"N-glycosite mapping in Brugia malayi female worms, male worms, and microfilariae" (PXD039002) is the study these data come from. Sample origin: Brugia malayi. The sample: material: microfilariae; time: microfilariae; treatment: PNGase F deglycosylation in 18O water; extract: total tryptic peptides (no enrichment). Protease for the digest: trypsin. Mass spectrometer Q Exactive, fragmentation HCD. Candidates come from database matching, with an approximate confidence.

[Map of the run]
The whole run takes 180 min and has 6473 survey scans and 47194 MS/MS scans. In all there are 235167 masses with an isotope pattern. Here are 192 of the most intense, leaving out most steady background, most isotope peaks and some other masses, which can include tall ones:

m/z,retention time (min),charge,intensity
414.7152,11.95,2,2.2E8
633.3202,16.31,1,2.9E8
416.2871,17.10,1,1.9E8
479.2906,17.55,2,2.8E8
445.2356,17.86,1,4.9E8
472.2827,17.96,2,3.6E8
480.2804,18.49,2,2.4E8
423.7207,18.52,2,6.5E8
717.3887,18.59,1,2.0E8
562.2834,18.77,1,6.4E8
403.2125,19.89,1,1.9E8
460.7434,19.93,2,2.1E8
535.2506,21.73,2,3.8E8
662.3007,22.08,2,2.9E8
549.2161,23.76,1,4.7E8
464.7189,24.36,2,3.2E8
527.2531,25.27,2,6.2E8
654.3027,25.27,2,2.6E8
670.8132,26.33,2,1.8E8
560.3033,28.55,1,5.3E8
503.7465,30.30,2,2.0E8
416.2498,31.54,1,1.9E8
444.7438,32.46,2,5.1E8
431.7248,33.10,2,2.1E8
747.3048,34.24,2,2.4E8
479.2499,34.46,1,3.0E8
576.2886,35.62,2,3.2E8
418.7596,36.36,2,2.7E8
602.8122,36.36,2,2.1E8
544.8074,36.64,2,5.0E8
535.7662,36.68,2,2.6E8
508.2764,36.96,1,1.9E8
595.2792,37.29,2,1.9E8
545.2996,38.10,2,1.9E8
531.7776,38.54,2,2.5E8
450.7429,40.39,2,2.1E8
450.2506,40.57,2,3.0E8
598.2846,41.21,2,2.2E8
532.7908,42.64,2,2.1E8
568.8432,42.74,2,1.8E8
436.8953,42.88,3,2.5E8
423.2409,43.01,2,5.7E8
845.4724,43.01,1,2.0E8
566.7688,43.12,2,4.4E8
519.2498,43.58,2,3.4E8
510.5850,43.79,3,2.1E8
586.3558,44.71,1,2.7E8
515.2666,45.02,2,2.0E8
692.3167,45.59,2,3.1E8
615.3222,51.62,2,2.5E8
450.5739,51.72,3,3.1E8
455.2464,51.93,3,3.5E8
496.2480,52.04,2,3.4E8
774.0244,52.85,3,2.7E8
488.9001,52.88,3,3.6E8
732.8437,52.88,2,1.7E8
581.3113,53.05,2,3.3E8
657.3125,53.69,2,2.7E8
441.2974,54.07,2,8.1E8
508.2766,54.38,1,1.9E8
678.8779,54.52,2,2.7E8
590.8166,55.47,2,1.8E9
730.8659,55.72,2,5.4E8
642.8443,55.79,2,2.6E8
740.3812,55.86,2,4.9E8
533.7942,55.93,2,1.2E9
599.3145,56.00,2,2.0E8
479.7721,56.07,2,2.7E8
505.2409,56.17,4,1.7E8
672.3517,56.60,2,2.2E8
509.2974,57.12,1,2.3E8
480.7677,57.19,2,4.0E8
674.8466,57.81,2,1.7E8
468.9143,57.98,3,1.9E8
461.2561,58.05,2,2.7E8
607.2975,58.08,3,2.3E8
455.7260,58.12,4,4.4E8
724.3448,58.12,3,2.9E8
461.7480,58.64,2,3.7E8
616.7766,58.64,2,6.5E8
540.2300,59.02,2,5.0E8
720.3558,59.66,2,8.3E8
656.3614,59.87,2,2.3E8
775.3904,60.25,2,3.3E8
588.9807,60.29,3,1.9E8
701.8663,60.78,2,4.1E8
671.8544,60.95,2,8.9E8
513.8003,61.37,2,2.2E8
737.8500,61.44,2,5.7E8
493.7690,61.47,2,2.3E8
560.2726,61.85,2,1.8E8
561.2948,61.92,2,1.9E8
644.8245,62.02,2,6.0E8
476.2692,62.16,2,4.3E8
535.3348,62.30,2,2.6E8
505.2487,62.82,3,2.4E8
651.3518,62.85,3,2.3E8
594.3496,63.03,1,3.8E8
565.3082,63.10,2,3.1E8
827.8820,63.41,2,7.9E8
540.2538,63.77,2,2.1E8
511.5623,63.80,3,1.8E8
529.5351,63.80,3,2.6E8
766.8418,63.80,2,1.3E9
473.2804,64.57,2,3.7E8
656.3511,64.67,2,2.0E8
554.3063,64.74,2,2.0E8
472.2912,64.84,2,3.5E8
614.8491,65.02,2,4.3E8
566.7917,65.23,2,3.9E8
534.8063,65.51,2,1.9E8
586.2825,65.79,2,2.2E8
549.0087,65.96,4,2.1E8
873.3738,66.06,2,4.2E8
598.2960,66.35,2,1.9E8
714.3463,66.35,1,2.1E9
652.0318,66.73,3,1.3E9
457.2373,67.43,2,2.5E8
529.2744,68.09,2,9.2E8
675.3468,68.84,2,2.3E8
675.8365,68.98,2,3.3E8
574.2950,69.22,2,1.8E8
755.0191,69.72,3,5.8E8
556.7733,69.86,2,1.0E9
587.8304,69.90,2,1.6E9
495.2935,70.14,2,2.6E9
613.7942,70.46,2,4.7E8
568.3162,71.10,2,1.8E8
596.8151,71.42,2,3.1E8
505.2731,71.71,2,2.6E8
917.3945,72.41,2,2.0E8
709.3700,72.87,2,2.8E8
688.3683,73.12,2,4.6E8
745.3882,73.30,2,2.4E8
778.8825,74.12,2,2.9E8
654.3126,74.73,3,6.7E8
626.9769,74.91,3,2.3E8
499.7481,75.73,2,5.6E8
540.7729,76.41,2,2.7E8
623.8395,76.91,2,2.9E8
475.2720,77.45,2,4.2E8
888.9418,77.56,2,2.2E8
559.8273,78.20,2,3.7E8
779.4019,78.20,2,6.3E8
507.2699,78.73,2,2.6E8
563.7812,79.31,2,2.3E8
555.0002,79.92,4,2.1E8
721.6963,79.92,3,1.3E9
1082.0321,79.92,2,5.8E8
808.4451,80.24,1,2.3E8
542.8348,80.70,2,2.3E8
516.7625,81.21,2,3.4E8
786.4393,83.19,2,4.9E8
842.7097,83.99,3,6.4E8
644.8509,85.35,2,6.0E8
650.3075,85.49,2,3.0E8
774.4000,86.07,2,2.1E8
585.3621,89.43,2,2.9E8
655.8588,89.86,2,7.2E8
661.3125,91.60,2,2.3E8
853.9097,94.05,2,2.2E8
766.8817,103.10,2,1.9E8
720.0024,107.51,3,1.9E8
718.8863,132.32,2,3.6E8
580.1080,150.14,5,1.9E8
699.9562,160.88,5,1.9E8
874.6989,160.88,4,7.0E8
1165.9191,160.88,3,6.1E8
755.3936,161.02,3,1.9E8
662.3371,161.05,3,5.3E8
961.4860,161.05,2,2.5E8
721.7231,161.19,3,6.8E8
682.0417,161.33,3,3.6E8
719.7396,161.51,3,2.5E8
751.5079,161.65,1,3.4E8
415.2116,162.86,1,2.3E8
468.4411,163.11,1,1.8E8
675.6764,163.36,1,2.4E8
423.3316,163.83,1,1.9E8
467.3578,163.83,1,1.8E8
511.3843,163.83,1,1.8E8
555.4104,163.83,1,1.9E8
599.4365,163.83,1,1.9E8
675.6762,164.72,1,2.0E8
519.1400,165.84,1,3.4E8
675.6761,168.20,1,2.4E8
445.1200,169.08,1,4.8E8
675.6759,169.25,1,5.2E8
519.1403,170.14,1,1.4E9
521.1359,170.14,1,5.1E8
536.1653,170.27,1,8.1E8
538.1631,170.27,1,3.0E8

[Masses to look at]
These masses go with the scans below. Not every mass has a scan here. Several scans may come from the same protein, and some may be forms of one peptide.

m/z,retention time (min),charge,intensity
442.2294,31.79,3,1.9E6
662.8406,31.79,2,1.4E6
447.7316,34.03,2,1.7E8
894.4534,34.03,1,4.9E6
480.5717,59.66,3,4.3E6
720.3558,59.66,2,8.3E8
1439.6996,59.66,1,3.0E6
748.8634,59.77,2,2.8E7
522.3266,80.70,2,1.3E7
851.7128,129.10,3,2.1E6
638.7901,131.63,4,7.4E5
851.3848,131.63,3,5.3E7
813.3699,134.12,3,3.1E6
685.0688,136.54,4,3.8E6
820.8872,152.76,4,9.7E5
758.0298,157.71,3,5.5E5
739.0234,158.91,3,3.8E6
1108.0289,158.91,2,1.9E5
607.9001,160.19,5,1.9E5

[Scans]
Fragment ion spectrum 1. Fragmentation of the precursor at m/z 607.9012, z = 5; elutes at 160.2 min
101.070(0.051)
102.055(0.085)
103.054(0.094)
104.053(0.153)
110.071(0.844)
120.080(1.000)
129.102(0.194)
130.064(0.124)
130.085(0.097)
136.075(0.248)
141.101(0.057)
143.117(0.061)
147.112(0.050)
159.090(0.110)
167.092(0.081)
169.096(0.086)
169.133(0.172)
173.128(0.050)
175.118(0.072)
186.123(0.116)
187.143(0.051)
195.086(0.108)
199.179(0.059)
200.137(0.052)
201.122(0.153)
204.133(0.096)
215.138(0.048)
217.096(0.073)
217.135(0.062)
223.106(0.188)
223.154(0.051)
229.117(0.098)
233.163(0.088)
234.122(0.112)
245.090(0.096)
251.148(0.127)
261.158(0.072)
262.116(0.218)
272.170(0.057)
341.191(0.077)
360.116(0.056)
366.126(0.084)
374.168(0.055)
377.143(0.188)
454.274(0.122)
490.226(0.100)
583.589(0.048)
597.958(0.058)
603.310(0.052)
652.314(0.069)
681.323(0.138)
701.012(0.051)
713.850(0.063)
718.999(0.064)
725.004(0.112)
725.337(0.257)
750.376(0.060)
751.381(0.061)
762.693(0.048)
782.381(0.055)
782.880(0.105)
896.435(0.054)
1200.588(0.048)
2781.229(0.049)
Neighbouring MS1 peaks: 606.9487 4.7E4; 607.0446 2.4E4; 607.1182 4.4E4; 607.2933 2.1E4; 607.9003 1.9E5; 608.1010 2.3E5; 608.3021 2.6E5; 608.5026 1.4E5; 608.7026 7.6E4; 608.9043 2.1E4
Suggested sequence: NFDLLFLMSYDLHGSWEK(+57.02)NVDLHGK (low); alternatively NFDLLFLMSYDLHGSWE(+57.02)KNVDLHGK (very low); alternatively NFDLLFLMSYDLHGSWEKNVD(+57.02)LHGK (very low); alternatively NFDLLFLMSYDLH(+57.02)GSWEKNVDLHGK (very low)
Same sequence; the site is what is uncertain.
Source protein: Endochitinase (P29030), if the peptide is right
Interpreted peaks under the best match: 120.08: imm(F) | 110.07: imm(H) | 725.34: y18^3+ 13C | 136.08: imm(Y) | 262.12: b2 | 129.10: y1-18 | 377.14: b3 | 201.12: int(DL-28) | 104.05: imm(M) | 681.32: y17^3+ | 251.15: int(LH) | 454.27: y4 | 186.12: y2-18 | 234.12: a2 | 725.00: y18^3+ | 159.09: imm(W) | 195.09: int(HG) | 490.23: b4 | 229.12: int(DL) | 130.09: y1-17 | 245.09: b2-17 | 204.13: y2 | 233.16: int(LF-28) | 102.06: imm(E) | 366.13: int(SYD) | 167.09: int(HG-28) | 341.19: y3 | 261.16: int(LF) | 652.31: y16^3+ | 713.85: y12^2+ | 750.38: b6 | 597.96: y15^3+ | 360.12: b3-17 | 782.38: y13^2+ | 896.44: y15^2+ | 603.31: b5 | 223.15: int(LH-28) | 147.11: y1 | 762.69: y19^3+

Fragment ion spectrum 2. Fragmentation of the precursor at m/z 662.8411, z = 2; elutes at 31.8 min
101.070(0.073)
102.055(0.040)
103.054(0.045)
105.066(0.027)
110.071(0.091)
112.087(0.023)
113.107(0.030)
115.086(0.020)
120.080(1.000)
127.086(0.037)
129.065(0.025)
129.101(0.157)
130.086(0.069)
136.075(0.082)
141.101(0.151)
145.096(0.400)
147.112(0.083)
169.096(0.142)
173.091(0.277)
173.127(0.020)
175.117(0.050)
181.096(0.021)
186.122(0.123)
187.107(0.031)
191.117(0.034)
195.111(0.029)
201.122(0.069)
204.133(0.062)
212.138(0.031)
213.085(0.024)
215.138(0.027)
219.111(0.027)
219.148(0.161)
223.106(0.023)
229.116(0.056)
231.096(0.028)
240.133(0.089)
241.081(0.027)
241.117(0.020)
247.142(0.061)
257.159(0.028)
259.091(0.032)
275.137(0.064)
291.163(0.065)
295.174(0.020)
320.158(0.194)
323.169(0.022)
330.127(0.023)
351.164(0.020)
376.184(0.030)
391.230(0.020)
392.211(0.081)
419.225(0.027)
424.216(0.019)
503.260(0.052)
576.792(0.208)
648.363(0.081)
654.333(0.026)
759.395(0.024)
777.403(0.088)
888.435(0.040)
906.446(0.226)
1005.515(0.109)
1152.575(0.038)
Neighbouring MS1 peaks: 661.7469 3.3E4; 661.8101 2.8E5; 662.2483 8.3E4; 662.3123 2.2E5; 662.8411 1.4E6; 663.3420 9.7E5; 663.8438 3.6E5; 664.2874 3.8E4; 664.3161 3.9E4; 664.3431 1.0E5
Suggested sequence: TAFVEEAK(+57.02)TSGK (moderate)
Source protein: Endochitinase (P29030), if the peptide is right
Interpreted peaks: 120.08: imm(F) | 145.10: a2 | 173.09: b2 | 906.45: y8 | 576.79: y10^2+ | 320.16: b3 | 219.15: int(FV-28) | 129.10: y1-18 | 186.12: y2-18 | 1005.52: y9 | 777.40: y7 | 147.11: y1 | 392.21: y4 | 648.36: y6 | 130.09: y1-17 | 201.12: int(VE-28) | 291.16: y3 | 204.13: y2 | 247.14: int(FV) | 229.12: int(VE) | 503.26: y9^2+ | 102.06: imm(E) | 888.44: y8-18 | 1152.58: y10 | 191.12: int(AF-28) | 259.09: int(EE) | 187.11: y2-17 | 376.18: int(FVE) | 257.16: int(AK(+57.02)) | 231.10: int(EE-28) | 241.08: int(EE-18) | 419.23: b4 | 219.11: int(AF) | 759.40: y7-18 | 330.13: int(EEA) | 391.23: a4

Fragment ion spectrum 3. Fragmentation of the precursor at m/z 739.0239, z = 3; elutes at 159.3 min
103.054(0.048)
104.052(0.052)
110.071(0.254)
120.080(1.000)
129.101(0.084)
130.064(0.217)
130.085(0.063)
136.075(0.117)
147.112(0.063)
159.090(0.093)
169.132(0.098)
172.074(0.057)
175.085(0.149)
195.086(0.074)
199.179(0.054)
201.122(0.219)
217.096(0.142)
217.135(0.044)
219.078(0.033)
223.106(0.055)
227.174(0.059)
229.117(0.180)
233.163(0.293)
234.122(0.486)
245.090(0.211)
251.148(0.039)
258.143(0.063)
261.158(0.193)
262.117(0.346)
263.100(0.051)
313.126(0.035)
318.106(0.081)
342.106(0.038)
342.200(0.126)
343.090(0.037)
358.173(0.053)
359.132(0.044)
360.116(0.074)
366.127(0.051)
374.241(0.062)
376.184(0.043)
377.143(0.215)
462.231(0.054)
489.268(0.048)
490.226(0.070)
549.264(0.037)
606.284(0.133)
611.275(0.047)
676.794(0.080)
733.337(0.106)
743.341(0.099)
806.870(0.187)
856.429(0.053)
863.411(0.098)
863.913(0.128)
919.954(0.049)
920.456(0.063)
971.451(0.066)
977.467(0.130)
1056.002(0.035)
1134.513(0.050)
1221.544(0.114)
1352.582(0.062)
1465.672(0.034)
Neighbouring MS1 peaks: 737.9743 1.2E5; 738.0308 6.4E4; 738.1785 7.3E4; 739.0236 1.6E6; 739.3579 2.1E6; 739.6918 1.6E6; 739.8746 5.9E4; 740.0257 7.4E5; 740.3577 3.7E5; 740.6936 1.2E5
Suggested sequence: NFDLLFLMSYDLHGSWEK (very high)
Source protein: Endochitinase (P29030)
Interpreted peaks: 120.08: imm(F) | 234.12: a2 | 262.12: b2 | 233.16: int(LF-28) | 110.07: imm(H) | 201.12: int(DL-28) | 377.14: b3 | 245.09: b2-17 | 261.16: int(LF) | 806.87: y13^2+ | 229.12: int(DL) | 606.28: y5 | 977.47: y16^2+ | 863.91: y14^2+ 13C | 342.20: int(DLL) | 136.08: imm(Y) | 1221.54: y10 | 733.34: y12^2+ | 743.34: y6 | 863.41: y14^2+ | 159.09: imm(W) | 129.10: y1-18 | 676.79: y11^2+ | 195.09: int(HG) | 360.12: b3-17 | 490.23: b4 | 971.45: y8 | 147.11: y1 | 258.14: y2-18 | 130.09: y1-17 | 920.46: y15^2+ 13C | 374.24: int(LLF) | 1352.58: y11 | 227.17: int(LL) | 223.11: y3-17^2+ | 462.23: y3 | 199.18: int(LL-28) | 856.43: y7 | 104.05: imm(M) | 366.13: int(SYD) | 263.10: int(FD) | 1134.51: y9 | 919.95: y15^2+ | 489.27: int(FDLL) | 611.28: y10^2+ | 359.13: b3-18 | 376.18: int(FDL) | 251.15: int(LH) | 549.26: y4 | 1465.67: y12 | 219.08: int(MS)

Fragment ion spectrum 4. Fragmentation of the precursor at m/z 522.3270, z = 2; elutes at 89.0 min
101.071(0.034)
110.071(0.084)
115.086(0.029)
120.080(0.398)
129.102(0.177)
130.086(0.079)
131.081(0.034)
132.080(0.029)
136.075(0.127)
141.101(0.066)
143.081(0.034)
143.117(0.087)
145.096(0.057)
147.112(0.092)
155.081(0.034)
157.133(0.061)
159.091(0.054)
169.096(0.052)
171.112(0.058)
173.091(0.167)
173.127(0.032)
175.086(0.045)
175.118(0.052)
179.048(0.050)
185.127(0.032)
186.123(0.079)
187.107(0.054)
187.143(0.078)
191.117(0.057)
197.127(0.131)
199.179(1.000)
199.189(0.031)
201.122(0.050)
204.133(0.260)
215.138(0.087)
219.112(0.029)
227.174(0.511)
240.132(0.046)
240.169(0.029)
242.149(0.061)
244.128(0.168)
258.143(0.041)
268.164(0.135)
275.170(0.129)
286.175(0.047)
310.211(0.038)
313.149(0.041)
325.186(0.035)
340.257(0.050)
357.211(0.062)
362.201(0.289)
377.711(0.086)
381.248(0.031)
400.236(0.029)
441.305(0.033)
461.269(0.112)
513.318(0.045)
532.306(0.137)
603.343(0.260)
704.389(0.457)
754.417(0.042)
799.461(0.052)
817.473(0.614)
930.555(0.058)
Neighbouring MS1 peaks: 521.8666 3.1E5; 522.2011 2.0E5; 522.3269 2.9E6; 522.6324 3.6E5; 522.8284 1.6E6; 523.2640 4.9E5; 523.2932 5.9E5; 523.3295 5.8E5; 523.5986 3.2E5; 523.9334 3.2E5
Suggested sequence: LLLTAAVSAGK (very high)
Source protein: Endochitinase (P29030)
Interpreted peaks: 199.18: a2 | 817.47: y9 | 227.17: b2 | 704.39: y8 | 362.20: y4 | 603.34: y7 | 204.13: y2 | 129.10: y1-18 | 244.13: int(TAA) | 173.09: int(TA) | 532.31: y6 | 268.16: int(LTA-18) | 197.13: int(LT-18) | 275.17: y3 | 461.27: y5 | 147.11: y1 | 143.12: int(AV-28) | 215.14: int(LT) | 130.09: y1-17 | 186.12: y2-18 | 187.14: int(LT-28) | 357.21: int(LTAA) | 242.15: int(AAV) | 930.56: y10 | 171.11: int(AV) | 145.10: int(TA-28) | 187.11: y2-17 | 799.46: y9-18 | 340.26: b3 | 286.18: int(LTA) | 513.32: precursor-18^2+ | 258.14: y3-17 | 143.08: int(AA) | 155.08: int(TA-18) | 441.31: b4 | 400.24: y9-18^2+ | 115.09: int(AA-28)

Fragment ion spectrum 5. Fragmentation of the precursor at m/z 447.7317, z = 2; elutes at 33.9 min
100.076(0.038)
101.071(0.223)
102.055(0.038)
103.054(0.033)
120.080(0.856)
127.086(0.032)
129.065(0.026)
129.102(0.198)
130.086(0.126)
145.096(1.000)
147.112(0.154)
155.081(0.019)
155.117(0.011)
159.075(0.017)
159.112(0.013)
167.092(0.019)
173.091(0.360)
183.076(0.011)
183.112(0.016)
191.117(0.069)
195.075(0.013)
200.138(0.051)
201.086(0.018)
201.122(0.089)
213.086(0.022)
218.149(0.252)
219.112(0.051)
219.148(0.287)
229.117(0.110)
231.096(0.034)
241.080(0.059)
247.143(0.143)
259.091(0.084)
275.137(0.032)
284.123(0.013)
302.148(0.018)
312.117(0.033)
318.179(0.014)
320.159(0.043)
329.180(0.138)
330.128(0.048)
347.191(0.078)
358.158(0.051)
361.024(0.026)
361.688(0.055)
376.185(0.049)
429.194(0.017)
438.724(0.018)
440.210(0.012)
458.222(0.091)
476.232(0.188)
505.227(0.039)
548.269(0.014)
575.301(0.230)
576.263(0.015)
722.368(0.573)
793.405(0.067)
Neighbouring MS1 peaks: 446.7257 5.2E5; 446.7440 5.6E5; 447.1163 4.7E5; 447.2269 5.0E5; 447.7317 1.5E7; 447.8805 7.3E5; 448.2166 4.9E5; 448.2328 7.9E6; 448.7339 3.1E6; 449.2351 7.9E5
Suggested sequence: TAFVEEAK (very high)
Source protein: Endochitinase (P29030)
Interpreted peaks: 145.10: a2 | 120.08: imm(F) | 722.37: y6 | 173.09: b2 | 219.15: int(FV-28) | 218.15: y2 | 575.30: y5 | 129.10: y1-18 | 476.23: y4 | 147.11: y1 | 247.14: int(FV) | 329.18: y3-18 | 130.09: y1-17 | 229.12: int(VE) | 458.22: y4-18 | 201.12: y2-17 | 259.09: int(EE) | 347.19: y3 | 191.12: int(AF-28) | 793.41: y7 | 241.08: int(EE-18) | 361.69: y6^2+ | 219.11: int(AF) | 200.14: y2-18 | 358.16: int(VEE) | 376.19: int(FVE) | 330.13: int(EEA) | 320.16: b3 | 505.23: int(FVEE) | 102.06: imm(E) | 231.10: int(EE-28) | 312.12: int(EEA-18) | 155.08: b2-18 | 438.72: precursor-18^2+ | 302.15: b3-18 | 201.09: int(EA) | 429.19: int(VEEA) | 548.27: b5 | 318.18: int(AFV) | 183.08: int(EA-18)

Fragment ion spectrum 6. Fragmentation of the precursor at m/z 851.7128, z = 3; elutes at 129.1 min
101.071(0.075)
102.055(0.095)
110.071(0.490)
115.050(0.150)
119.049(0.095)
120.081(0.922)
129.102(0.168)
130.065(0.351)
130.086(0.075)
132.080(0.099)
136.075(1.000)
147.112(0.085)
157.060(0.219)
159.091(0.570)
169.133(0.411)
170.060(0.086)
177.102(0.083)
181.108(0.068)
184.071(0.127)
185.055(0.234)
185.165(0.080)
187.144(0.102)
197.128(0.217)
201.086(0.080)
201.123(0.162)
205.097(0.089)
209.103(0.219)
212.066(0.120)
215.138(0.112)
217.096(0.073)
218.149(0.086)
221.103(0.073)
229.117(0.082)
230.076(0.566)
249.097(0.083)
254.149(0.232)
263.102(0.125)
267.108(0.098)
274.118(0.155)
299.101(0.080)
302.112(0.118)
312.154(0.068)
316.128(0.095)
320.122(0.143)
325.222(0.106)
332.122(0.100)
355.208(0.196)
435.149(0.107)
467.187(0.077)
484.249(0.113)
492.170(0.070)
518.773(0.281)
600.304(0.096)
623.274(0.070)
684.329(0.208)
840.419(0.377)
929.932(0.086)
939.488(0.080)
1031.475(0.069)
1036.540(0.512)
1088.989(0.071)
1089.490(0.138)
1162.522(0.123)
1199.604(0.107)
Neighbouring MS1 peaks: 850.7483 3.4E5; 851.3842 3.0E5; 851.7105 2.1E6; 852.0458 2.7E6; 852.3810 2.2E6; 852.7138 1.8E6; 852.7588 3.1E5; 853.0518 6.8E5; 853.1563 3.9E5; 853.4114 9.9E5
Suggested sequence: N(+0.98)NFDGFDLDWEYPVGVAEEHAK (low); alternatively NN(+0.98)FDGFDLDWEYPVGVAEEHAK (low)
Same sequence; the site is what is uncertain.
Source protein: Endochitinase (P29030)
Interpreted peaks under the best match: 136.08: imm(Y) | 120.08: imm(F) | 159.09: imm(W) | 230.08: b2 | 1036.54: y10 | 110.07: imm(H) | 169.13: int(PV-28) | 840.42: y8 | 518.77: y10^2+ | 254.15: int(PVG) | 209.10: int(HA) | 197.13: int(PV) | 684.33: y6 | 355.21: y3 | 129.10: y1-18 | 201.12: y2-17 | 274.12: int(DW-28) | 320.12: int(FDG) | 1089.49: y19^2+ 13C | 263.10: int(FD) | 1162.52: y20^2+ | 212.07: b2-18 | 302.11: int(DW) | 484.25: y4 | 1199.60: y11 | 435.15: int(DGFD) | 267.11: int(EH) | 600.30: y11^2+ | 102.06: imm(E) | 316.13: int(WE) | 205.10: int(GF) | 218.15: y2 | 147.11: y1 | 249.10: int(EH-18) | 177.10: int(GF-28) | 229.12: int(DL) | 939.49: y9 | 201.09: int(AE) | 467.19: int(AEEH) | 130.09: y1-17 | 1088.99: y19^2+ | 492.17: b4 | 1031.48: y18^2+ | 181.11: int(HA-28)

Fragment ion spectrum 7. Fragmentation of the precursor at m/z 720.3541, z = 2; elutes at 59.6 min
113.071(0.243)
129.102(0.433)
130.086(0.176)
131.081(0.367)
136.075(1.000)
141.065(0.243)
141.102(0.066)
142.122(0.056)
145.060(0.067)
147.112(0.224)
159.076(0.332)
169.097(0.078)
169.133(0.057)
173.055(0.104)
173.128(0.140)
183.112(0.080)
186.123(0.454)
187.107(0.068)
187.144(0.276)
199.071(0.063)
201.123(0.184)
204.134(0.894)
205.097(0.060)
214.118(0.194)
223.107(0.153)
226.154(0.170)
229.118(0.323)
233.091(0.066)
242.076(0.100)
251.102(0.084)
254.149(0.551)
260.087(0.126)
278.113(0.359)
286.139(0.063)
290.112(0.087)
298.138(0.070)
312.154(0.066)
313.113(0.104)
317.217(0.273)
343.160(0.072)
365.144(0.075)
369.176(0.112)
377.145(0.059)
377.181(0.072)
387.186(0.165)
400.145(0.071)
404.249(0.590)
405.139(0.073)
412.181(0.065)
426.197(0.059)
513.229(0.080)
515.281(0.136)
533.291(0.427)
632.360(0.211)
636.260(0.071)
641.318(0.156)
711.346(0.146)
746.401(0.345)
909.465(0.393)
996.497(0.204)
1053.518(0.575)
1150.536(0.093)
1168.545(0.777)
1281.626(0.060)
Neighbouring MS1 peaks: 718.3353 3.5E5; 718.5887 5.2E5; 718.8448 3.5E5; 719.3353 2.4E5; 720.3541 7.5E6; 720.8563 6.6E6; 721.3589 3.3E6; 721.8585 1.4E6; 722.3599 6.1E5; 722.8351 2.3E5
Suggested sequence: GTIDGSYNVESLGK (very high)
Source protein: Endochitinase (P29030)
Interpreted peaks: 136.08: imm(Y) | 204.13: y2 | 1168.55: y11 | 404.25: y4 | 1053.52: y10 | 254.15: b3-18 | 186.12: y2-18 | 129.10: y1-18 | 533.29: y5 | 909.47: y8 | 131.08: a2 | 278.11: int(YN) | 746.40: y7 | 159.08: b2 | 229.12: int(ID) | 317.22: y3 | 141.07: b2-18 | 147.11: y1 | 632.36: y6 | 996.50: y9 | 214.12: int(NV) | 201.12: int(SL) | 130.09: y1-17 | 387.19: b4 | 641.32: y12^2+ | 223.11: int(SY-28) | 711.35: precursor-18^2+ | 173.13: int(SL-28) | 515.28: y5-18 | 260.09: int(DGS) | 369.18: b4-18 | 173.06: int(DG) | 242.08: int(DGS-18) | 1150.54: y11-18 | 251.10: int(SY) | 183.11: int(SL-18) | 513.23: b6-18 | 365.14: int(SYN) | 343.16: int(NVE) | 377.18: int(YNV) | 187.11: y2-17 | 145.06: int(GS) | 233.09: int(SY-18) | 286.14: int(IDG) | 1281.63: y12 | 426.20: b5-18

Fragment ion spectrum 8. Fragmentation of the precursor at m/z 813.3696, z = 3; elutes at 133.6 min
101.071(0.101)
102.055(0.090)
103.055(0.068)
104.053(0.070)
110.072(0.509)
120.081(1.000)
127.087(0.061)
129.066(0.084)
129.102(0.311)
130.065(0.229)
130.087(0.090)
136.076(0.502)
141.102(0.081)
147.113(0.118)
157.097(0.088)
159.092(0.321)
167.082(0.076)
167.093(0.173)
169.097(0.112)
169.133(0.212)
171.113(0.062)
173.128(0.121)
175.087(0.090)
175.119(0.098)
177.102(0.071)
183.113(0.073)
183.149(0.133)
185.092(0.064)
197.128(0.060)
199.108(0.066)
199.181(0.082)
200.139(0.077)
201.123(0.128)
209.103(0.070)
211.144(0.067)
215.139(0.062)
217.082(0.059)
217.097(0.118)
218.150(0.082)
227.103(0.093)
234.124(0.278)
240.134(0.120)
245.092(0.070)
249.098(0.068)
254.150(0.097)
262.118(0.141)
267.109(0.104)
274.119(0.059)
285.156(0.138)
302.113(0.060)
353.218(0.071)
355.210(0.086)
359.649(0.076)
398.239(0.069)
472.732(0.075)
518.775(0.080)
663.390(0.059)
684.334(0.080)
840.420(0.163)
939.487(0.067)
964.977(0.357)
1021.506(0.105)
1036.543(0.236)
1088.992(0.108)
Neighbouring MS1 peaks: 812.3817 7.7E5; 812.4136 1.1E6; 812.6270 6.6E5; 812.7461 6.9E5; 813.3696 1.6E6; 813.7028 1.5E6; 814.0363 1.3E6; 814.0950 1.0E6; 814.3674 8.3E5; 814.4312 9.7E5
Suggested sequence: NFDGFDLDWEYPVGVAEEHAK (high)
Source protein: Endochitinase (P29030)
Interpreted peaks: 120.08: imm(F) | 110.07: imm(H) | 136.08: imm(Y) | 159.09: imm(W) | 129.10: y1-18 | 234.12: a2 | 1036.54: y10 | 169.13: int(PV-28) | 840.42: y8 | 262.12: b2 | 201.12: y2-17 | 147.11: y1 | 1088.99: y19^2+ | 267.11: int(EH) | 254.15: int(PVG) | 130.09: y1-17 | 102.06: imm(E) | 157.10: int(VG) | 355.21: y3 | 218.15: y2 | 518.78: y10^2+ | 684.33: y6 | 200.14: y2-18 | 353.22: int(PVGV) | 209.10: int(HA) | 245.09: b2-17 | 249.10: int(EH-18) | 939.49: y9 | 171.11: int(VA) | 197.13: int(PV) | 302.11: int(DW) | 274.12: int(DW-28)

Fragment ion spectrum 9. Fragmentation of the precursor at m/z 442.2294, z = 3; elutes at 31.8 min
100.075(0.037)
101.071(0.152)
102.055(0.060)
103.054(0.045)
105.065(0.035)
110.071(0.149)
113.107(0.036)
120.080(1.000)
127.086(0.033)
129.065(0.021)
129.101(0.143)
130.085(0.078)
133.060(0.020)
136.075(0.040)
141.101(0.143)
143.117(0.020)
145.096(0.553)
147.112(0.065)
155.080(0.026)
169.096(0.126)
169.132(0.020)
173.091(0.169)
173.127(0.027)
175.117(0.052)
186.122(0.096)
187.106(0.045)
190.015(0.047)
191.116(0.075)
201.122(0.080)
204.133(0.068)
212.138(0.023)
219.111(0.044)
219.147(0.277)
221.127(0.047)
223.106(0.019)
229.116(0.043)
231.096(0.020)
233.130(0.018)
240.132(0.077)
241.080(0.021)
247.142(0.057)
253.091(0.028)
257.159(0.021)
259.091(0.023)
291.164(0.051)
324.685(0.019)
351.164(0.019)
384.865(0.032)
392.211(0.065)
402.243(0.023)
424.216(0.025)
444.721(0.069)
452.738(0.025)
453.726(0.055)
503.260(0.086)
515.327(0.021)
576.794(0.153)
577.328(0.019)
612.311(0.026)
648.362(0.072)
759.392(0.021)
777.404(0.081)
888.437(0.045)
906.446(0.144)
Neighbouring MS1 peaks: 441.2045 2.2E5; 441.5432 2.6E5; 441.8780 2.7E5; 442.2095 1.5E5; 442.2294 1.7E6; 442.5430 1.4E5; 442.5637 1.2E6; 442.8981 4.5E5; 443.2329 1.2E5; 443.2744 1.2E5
Relative to scan 5, this peptide measures about 430.22 Da heavier. The peaks in common include that scan's b2 and y1. Moved by the same mass, divided by the ion's charge: scan 5's y2 to 648.36 (y6 here), y3 to 777.40 (y7 here), y4 to 906.45 (y8 here), y6^2+ to 576.79 (y10^2+ here).
Suggested sequence: TAFVEEAK(+57.02)TSGK (high)
Source protein: Endochitinase (P29030)
Interpreted peaks: 120.08: imm(F) | 145.10: a2 | 219.15: int(FV-28) | 173.09: b2 | 576.79: y10^2+ | 906.45: y8 | 129.10: y1-18 | 186.12: y2-18 | 503.26: y9^2+ | 777.40: y7 | 201.12: int(VE-28) | 130.09: y1-17 | 191.12: int(AF-28) | 648.36: y6 | 444.72: y8-18^2+ | 204.13: y2 | 392.21: y4 | 147.11: y1 | 102.06: imm(E) | 247.14: int(FV) | 453.73: y8^2+ | 291.16: y3 | 888.44: y8-18 | 187.11: y2-17 | 219.11: int(AF) | 229.12: int(VE) | 384.87: y10^3+ | 612.31: y11^2+ | 155.08: b2-18 | 259.09: int(EE) | 257.16: int(AK(+57.02)) | 241.08: int(EE-18) | 759.39: y7-18 | 231.10: int(EE-28) | 577.33: y5 | 324.69: y6^2+

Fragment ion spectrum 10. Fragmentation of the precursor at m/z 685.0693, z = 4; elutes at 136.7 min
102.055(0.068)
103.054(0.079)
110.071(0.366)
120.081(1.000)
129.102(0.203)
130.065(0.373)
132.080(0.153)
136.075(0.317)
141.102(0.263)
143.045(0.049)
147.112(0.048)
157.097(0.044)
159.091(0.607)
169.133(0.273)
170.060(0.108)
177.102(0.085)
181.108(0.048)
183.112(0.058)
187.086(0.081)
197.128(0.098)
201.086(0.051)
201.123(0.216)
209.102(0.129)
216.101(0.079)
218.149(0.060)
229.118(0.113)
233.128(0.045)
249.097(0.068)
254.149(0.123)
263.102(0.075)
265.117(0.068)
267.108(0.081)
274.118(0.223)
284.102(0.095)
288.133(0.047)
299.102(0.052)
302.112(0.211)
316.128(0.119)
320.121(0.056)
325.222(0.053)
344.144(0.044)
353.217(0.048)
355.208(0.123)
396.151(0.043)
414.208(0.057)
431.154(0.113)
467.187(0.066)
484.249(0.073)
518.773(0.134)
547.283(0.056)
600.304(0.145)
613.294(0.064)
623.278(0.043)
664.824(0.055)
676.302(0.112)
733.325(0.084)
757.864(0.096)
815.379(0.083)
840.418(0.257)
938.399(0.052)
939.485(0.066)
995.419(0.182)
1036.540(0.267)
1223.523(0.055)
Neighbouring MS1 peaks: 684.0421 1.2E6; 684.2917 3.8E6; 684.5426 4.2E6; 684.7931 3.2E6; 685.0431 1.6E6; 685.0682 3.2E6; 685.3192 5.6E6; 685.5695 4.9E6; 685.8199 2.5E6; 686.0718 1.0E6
Suggested sequence: K(+57.02)NNFDGFDLDWEYPVGVAEEHAK (very low); alternatively (+57.02)-KNNFDGFDLDWEYPVGVAEEHAK (very low)
Same sequence; the site is what is uncertain.
Source protein: Endochitinase (P29030), if the peptide is right
Interpreted peaks under the best match: 120.08: imm(F) | 159.09: imm(W) | 110.07: imm(H) | 136.08: imm(Y) | 169.13: int(PV-28) | 1036.54: y10 | 840.42: y8 | 274.12: int(DW-28) | 201.12: y2-17 | 302.11: int(DW) | 129.10: y1-18 | 995.42: b8 | 600.30: y11^2+ | 518.77: y10^2+ | 209.10: int(HA) | 254.15: int(PVG) | 355.21: y3 | 316.13: int(WE) | 431.15: int(DWE) | 229.12: int(DL) | 676.30: b5 | 197.13: int(PV) | 757.86: y13^2+ | 733.33: b6 | 815.38: y14^2+ | 267.11: int(EH) | 263.10: int(FD) | 484.25: y4 | 102.06: imm(E) | 249.10: int(EH-18) | 467.19: int(AEEH) | 939.49: y9 | 613.29: y5 | 218.15: y2 | 414.21: b3 | 320.12: int(FDG) | 1223.52: b10 | 664.82: y12^2+ | 201.09: int(AE) | 181.11: int(HA-28) | 353.22: int(PVGV) | 147.11: y1 | 288.13: int(WE-28) | 157.10: int(VG) | 344.14: int(DLD) | 396.15: int(EEH)

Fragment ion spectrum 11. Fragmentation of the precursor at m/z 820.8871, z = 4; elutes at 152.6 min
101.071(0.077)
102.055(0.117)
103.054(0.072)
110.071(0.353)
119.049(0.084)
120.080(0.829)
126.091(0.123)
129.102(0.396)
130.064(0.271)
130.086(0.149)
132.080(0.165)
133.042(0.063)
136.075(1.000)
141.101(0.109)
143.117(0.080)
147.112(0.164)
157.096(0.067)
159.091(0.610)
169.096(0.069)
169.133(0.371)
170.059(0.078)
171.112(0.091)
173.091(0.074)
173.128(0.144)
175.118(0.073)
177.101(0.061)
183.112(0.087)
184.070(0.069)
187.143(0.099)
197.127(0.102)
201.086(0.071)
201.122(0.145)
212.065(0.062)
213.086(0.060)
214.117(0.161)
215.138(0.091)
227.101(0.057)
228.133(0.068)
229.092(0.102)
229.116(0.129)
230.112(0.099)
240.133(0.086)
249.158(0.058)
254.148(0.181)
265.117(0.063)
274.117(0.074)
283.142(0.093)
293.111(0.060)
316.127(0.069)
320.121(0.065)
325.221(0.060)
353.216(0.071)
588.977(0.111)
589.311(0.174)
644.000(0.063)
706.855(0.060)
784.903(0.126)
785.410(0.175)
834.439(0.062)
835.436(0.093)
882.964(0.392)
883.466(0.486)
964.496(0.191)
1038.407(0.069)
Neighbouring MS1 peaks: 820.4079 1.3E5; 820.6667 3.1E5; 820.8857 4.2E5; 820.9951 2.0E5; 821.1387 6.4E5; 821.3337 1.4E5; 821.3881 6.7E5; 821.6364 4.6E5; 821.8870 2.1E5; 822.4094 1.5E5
Suggested sequence: NNFDGFDLDWEYPVGVAEEH(+57.02)AKLVEAMK (very low); alternatively NNFDGFDLDWEYPVGVAEEHAK(+57.02)LVEAMK (very low)
Same sequence; the site is what is uncertain.
Source protein: Endochitinase (P29030), if the peptide is right
Interpreted peaks under the best match: 136.08: imm(Y) | 120.08: imm(F) | 159.09: imm(W) | 883.47: y16^2+ 13C | 129.10: y1-18 | 882.96: y16^2+ | 169.13: int(PV-28) | 110.07: imm(H) | 964.50: y17^2+ | 254.15: int(PVG) | 785.41: y14^2+ 13C | 589.31: y16^3+ 13C | 147.11: y1 | 130.09: y1-17 | 201.12: int(DL-28) | 229.12: int(DL) | 784.90: y14^2+ | 102.06: imm(E) | 588.98: y16^3+ | 229.09: b2 | 197.13: int(PV) | 171.11: int(VA) | 143.12: int(VA-28) | 173.09: int(AE-28) | 201.09: int(AE) | 353.22: int(PVGV) | 1038.41: b9 | 316.13: int(WE) | 228.13: int(GVA) | 157.10: int(VG) | 320.12: int(FDG) | 265.12: int(EY-28) | 834.44: y15^2+ | 212.07: b2-17 | 293.11: int(EY) | 706.86: y12^2+

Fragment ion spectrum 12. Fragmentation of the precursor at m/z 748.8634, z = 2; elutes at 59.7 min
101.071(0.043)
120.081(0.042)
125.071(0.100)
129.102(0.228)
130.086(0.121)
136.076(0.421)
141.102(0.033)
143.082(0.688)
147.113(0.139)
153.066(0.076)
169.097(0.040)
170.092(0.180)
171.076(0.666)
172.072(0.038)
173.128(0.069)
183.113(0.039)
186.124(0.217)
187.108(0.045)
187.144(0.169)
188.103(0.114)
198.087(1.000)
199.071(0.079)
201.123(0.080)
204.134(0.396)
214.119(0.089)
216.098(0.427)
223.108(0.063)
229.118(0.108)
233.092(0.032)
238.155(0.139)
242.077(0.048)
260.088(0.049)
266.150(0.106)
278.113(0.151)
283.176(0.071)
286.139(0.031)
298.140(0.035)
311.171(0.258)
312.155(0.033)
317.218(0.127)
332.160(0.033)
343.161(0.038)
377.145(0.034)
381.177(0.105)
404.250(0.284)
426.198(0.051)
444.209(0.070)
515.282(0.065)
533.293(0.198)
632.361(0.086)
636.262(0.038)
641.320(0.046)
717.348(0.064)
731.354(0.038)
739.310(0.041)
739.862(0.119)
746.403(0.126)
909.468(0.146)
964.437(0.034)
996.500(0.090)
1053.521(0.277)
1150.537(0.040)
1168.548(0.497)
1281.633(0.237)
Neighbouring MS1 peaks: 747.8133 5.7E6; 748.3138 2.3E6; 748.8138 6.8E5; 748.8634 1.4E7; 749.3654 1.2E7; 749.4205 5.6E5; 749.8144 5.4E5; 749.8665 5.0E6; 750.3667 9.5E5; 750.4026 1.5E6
Against scan 7, this peptide measures about 57.02 Da heavier. Recurring here: that scan's y6, y7, y8, y9, y10, y11, y12 and y12^2+. Moved by the same mass: that scan's b2 to 216.10, b4 to 444.21.
Suggested sequence: (+57.02)-GTIDGSYNVESLGK (low)
Source protein: Endochitinase (P29030), if the peptide is right
Interpreted peaks: 198.09: b2-18 | 1168.55: y11 | 216.10: b2 | 136.08: imm(Y) | 204.13: y2 | 404.25: y4 | 1053.52: y10 | 311.17: b3-18 | 1281.63: y12 | 129.10: y1-18 | 186.12: y2-18 | 533.29: y5 | 278.11: int(YN) | 909.47: y8 | 147.11: y1 | 317.22: y3 | 746.40: y7 | 130.09: y1-17 | 739.86: precursor-18^2+ | 188.10: a2 | 229.12: int(ID) | 996.50: y9 | 214.12: int(NV) | 632.36: y6 | 201.12: int(SL) | 444.21: b4 | 173.13: int(SL-28) | 515.28: y5-18 | 426.20: b4-18 | 260.09: int(DGS) | 242.08: int(DGS-18) | 641.32: y12^2+ | 187.11: y2-17 | 1150.54: y11-18 | 183.11: int(SL-18) | 343.16: int(NVE) | 964.44: b9 | 286.14: int(IDG)

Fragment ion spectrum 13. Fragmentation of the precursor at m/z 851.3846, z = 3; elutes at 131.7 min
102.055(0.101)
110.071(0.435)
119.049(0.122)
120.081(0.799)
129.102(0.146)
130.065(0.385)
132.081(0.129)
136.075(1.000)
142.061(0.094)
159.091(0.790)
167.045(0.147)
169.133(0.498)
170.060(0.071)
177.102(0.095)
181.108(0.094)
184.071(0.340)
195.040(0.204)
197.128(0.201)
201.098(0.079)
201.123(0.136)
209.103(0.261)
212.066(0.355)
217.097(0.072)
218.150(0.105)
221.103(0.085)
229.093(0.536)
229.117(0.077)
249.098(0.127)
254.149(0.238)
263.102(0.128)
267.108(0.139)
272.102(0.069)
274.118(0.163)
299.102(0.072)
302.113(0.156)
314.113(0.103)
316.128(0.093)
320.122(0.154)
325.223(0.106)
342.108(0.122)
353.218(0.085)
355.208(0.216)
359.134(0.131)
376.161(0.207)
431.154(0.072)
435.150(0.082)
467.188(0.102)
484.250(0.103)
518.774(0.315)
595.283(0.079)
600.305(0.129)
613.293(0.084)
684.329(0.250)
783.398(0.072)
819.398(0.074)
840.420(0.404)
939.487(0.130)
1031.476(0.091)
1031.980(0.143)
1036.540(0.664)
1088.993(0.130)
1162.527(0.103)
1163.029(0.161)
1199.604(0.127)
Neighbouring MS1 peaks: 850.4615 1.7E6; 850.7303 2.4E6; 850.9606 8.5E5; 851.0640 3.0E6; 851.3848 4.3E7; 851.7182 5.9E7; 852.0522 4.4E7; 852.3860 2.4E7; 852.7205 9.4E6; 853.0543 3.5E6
Against scan 8, this peptide measures about 114.05 Da heavier. Recurring here: scan 8's y2, y3, y6, y8, y9, y10, y10^2+ and y19^2+. Shifted by that mass: scan 8's b2 to 376.16 (b3 here).
Suggested sequence: NNFDGFDLDWEYPVGVAEEHAK (very high)
Source protein: Endochitinase (P29030)
Interpreted peaks: 136.08: imm(Y) | 120.08: imm(F) | 159.09: imm(W) | 1036.54: y10 | 229.09: b2 | 169.13: int(PV-28) | 110.07: imm(H) | 840.42: y8 | 212.07: b2-17 | 518.77: y10^2+ | 209.10: int(HA) | 684.33: y6 | 254.15: int(PVG) | 355.21: y3 | 376.16: b3 | 197.13: int(PV) | 274.12: int(DW-28) | 1163.03: y20^2+ 13C | 302.11: int(DW) | 320.12: int(FDG) | 129.10: y1-18 | 1031.98: y18^2+ 13C | 267.11: int(EH) | 201.12: y2-17 | 359.13: b3-17 | 939.49: y9 | 1088.99: y19^2+ | 600.31: y11^2+ | 263.10: int(FD) | 1199.60: y11 | 249.10: int(EH-18) | 218.15: y2 | 484.25: y4 | 1162.53: y20^2+ | 467.19: int(AEEH) | 102.06: imm(E) | 181.11: int(HA-28) | 316.13: int(WE) | 1031.48: y18^2+ | 353.22: int(PVGV) | 613.29: y5 | 435.15: int(DGFD) | 595.28: y5-18 | 201.10: a2 | 229.12: int(DL) | 431.15: int(DWE) | 783.40: y7

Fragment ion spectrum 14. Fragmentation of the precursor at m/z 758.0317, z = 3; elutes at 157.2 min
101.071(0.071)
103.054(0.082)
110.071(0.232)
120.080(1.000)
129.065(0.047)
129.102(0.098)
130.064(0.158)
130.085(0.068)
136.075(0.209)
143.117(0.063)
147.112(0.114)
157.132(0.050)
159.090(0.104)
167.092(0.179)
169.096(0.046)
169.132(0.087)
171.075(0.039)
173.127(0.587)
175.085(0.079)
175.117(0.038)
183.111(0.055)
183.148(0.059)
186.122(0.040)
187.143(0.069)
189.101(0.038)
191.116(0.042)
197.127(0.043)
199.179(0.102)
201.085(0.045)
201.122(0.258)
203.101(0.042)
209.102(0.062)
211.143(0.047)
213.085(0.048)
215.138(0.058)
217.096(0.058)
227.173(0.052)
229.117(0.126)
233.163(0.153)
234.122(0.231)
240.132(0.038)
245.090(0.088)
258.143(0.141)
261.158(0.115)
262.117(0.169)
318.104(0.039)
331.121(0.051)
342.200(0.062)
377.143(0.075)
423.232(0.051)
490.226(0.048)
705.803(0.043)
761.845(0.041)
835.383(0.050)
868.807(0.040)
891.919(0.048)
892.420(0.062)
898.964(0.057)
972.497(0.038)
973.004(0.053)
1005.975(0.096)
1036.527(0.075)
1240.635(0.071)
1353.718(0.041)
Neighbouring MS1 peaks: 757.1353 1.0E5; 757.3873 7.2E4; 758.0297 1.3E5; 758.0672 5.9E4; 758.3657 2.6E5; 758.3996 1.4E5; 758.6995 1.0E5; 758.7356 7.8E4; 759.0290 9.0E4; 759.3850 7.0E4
Suggested sequence: NFDLLFLMSYDLH(+57.02)GSWEK (very low); alternatively NFDLLFLM(+57.02)SYDLHGSWEK (very low)
Same sequence; the site is what is uncertain.
Source protein: Endochitinase (P29030), if the peptide is right
Interpreted peaks under the best match: 120.08: imm(F) | 201.12: int(DL-28) | 110.07: imm(H) | 234.12: a2 | 136.08: imm(Y) | 262.12: b2 | 233.16: int(LF-28) | 258.14: y2-18 | 229.12: int(DL) | 261.16: int(LF) | 147.11: y1 | 159.09: imm(W) | 199.18: int(LL-28) | 129.10: y1-18 | 1005.98: y16^2+ | 245.09: b2-17 | 377.14: b3 | 130.09: y1-17 | 342.20: int(DLL) | 892.42: y14^2+ 13C | 227.17: int(LL) | 835.38: y13^2+ | 891.92: y14^2+ | 490.23: b4 | 761.85: y12^2+

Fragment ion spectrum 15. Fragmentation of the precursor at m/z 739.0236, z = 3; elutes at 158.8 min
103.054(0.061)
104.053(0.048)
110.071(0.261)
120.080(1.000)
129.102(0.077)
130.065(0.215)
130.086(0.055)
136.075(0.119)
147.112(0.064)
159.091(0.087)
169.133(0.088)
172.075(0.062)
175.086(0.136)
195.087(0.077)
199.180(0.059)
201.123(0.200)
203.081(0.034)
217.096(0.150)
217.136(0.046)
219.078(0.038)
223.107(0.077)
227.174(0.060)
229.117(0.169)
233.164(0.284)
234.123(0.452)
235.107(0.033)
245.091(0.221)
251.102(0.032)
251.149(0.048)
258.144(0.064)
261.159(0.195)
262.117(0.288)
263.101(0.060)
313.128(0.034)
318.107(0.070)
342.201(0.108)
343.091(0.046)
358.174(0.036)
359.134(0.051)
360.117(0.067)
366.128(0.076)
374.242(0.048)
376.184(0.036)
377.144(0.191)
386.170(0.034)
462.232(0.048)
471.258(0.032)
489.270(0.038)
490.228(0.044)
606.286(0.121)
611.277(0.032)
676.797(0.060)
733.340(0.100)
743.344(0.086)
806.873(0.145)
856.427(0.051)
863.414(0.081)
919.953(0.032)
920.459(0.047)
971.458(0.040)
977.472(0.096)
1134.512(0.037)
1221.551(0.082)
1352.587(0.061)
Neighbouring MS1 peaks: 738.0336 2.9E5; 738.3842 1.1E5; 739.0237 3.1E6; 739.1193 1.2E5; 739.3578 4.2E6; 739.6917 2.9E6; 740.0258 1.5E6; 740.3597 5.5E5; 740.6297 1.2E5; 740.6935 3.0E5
The same precursor as scan 3. Recurring here: that scan's y10^2+, y11, y11^2+, y12^2+, y13^2+, y14^2+, y15^2+ and y16^2+.
Suggested sequence: NFDLLFLMSYDLHGSWEK (very high)
Source protein: Endochitinase (P29030)
Interpreted peaks: 120.08: imm(F) | 234.12: a2 | 262.12: b2 | 233.16: int(LF-28) | 110.07: imm(H) | 245.09: b2-17 | 201.12: int(DL-28) | 261.16: int(LF) | 377.14: b3 | 229.12: int(DL) | 806.87: y13^2+ | 606.29: y5 | 136.08: imm(Y) | 342.20: int(DLL) | 733.34: y12^2+ | 977.47: y16^2+ | 159.09: imm(W) | 743.34: y6 | 1221.55: y10 | 863.41: y14^2+ | 195.09: int(HG) | 223.11: y3-17^2+ | 129.10: y1-18 | 366.13: int(SYD) | 360.12: b3-17 | 147.11: y1 | 258.14: y2-18 | 1352.59: y11 | 227.17: int(LL) | 676.80: y11^2+ | 263.10: int(FD) | 199.18: int(LL-28) | 130.09: y1-17 | 359.13: b3-18 | 856.43: y7 | 374.24: int(LLF) | 251.15: int(LH) | 104.05: imm(M) | 462.23: y3 | 920.46: y15^2+ 13C | 490.23: b4 | 971.46: y8 | 219.08: int(MS) | 489.27: int(FDLL) | 1134.51: y9 | 376.18: int(FDL) | 235.11: int(FD-28) | 919.95: y15^2+ | 251.10: int(SY) | 611.28: y10^2+

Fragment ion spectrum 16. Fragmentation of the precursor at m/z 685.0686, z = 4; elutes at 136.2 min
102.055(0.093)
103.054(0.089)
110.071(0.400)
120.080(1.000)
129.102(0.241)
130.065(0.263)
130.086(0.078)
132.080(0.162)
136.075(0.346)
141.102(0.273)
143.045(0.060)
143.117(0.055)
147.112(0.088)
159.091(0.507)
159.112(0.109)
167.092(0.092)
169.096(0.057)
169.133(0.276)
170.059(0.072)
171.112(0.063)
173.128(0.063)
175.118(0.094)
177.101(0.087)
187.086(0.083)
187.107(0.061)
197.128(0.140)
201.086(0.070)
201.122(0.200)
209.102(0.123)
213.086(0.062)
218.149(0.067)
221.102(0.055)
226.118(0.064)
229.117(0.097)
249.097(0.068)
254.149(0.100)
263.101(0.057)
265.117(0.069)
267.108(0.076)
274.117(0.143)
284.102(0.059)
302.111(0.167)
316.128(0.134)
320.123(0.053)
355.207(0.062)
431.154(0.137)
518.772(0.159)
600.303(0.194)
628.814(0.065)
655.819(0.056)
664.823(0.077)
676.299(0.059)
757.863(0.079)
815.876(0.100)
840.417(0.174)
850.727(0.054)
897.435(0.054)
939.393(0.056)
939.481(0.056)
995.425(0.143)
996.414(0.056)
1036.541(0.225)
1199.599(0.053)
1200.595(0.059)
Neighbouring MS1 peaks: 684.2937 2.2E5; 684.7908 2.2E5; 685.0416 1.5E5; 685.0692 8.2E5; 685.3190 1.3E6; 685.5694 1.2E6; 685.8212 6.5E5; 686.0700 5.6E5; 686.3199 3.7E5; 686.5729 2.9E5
Suggested sequence: KNNFD(+57.02)GFDLDWEYPVGVAEEHAK (very low); alternatively KNNFDGFD(+57.02)LDWEYPVGVAEEHAK (very low)
Same sequence; the site is what is uncertain.
Source protein: Endochitinase (P29030), if the peptide is right
Interpreted peaks under the best match: 120.08: imm(F) | 159.09: imm(W) | 110.07: imm(H) | 136.08: imm(Y) | 169.13: int(PV-28) | 129.10: y1-18 | 1036.54: y10 | 201.12: y2-17 | 600.30: y11^2+ | 840.42: y8 | 302.11: int(DW) | 518.77: y10^2+ | 274.12: int(DW-28) | 995.43: b8 | 197.13: int(PV) | 431.15: int(DWE) | 316.13: int(WE) | 209.10: int(HA) | 254.15: int(PVG) | 229.12: int(DL) | 102.06: imm(E) | 147.11: y1 | 757.86: y13^2+ | 130.09: y1-17 | 664.82: y12^2+ | 267.11: int(EH) | 201.09: int(AE) | 249.10: int(EH-18) | 218.15: y2 | 226.12: b2-17 | 171.11: int(VA) | 355.21: y3 | 1200.60: y11 13C | 676.30: b5 | 263.10: int(FD) | 655.82: y12-18^2+ | 939.48: y9 | 143.12: int(VA-28) | 320.12: int(FD(+57.02)) | 1199.60: y11

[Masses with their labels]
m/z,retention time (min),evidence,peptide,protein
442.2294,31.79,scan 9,TAFVEEAK(+57.02)TSGK,Endochitinase (P29030)
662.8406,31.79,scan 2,TAFVEEAK(+57.02)TSGK (uncertain),"Endochitinase (P29030), if the peptide is right"
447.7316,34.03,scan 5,TAFVEEAK,Endochitinase (P29030)
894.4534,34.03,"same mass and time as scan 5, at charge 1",TAFVEEAK,Endochitinase (P29030)
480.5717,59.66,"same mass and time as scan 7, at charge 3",GTIDGSYNVESLGK,Endochitinase (P29030)
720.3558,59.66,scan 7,GTIDGSYNVESLGK,Endochitinase (P29030)
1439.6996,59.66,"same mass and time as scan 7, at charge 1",GTIDGSYNVESLGK,Endochitinase (P29030)
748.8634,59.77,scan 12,(+57.02)-GTIDGSYNVESLGK (uncertain),"Endochitinase (P29030), if the peptide is right"
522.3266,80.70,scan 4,LLLTAAVSAGK,Endochitinase (P29030)
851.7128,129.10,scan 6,N(+0.98)NFDGFDLDWEYPVGVAEEHAK (site uncertain),Endochitinase (P29030)
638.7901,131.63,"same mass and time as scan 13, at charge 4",NNFDGFDLDWEYPVGVAEEHAK,Endochitinase (P29030)
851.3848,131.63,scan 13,NNFDGFDLDWEYPVGVAEEHAK,Endochitinase (P29030)
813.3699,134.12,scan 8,NFDGFDLDWEYPVGVAEEHAK,Endochitinase (P29030)
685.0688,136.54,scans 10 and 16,K(+57.02)NNFDGFDLDWEYPVGVAEEHAK (only a guess),"Endochitinase (P29030), if the peptide is right"
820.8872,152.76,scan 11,NNFDGFDLDWEYPVGVAEEH(+57.02)AKLVEAMK (only a guess),"Endochitinase (P29030), if the peptide is right"
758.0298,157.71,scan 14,NFDLLFLMSYDLH(+57.02)GSWEK (only a guess),"Endochitinase (P29030), if the peptide is right"
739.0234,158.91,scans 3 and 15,NFDLLFLMSYDLHGSWEK,Endochitinase (P29030)
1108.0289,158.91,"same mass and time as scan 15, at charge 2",NFDLLFLMSYDLHGSWEK,Endochitinase (P29030)
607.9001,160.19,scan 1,NFDLLFLMSYDLHGSWEK(+57.02)NVDLHGK (uncertain),"Endochitinase (P29030), if the peptide is right"

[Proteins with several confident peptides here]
- Scans 3, 4, 5, 6, 7, 8, 9, 13 and 15: 7 peptides of Endochitinase (P29030). These scans cover residues 138-159, 166-177 and 180-222 of its 504 residues. Scans 1, 2, 10, 11, 12, 14 and 16 may belong here too.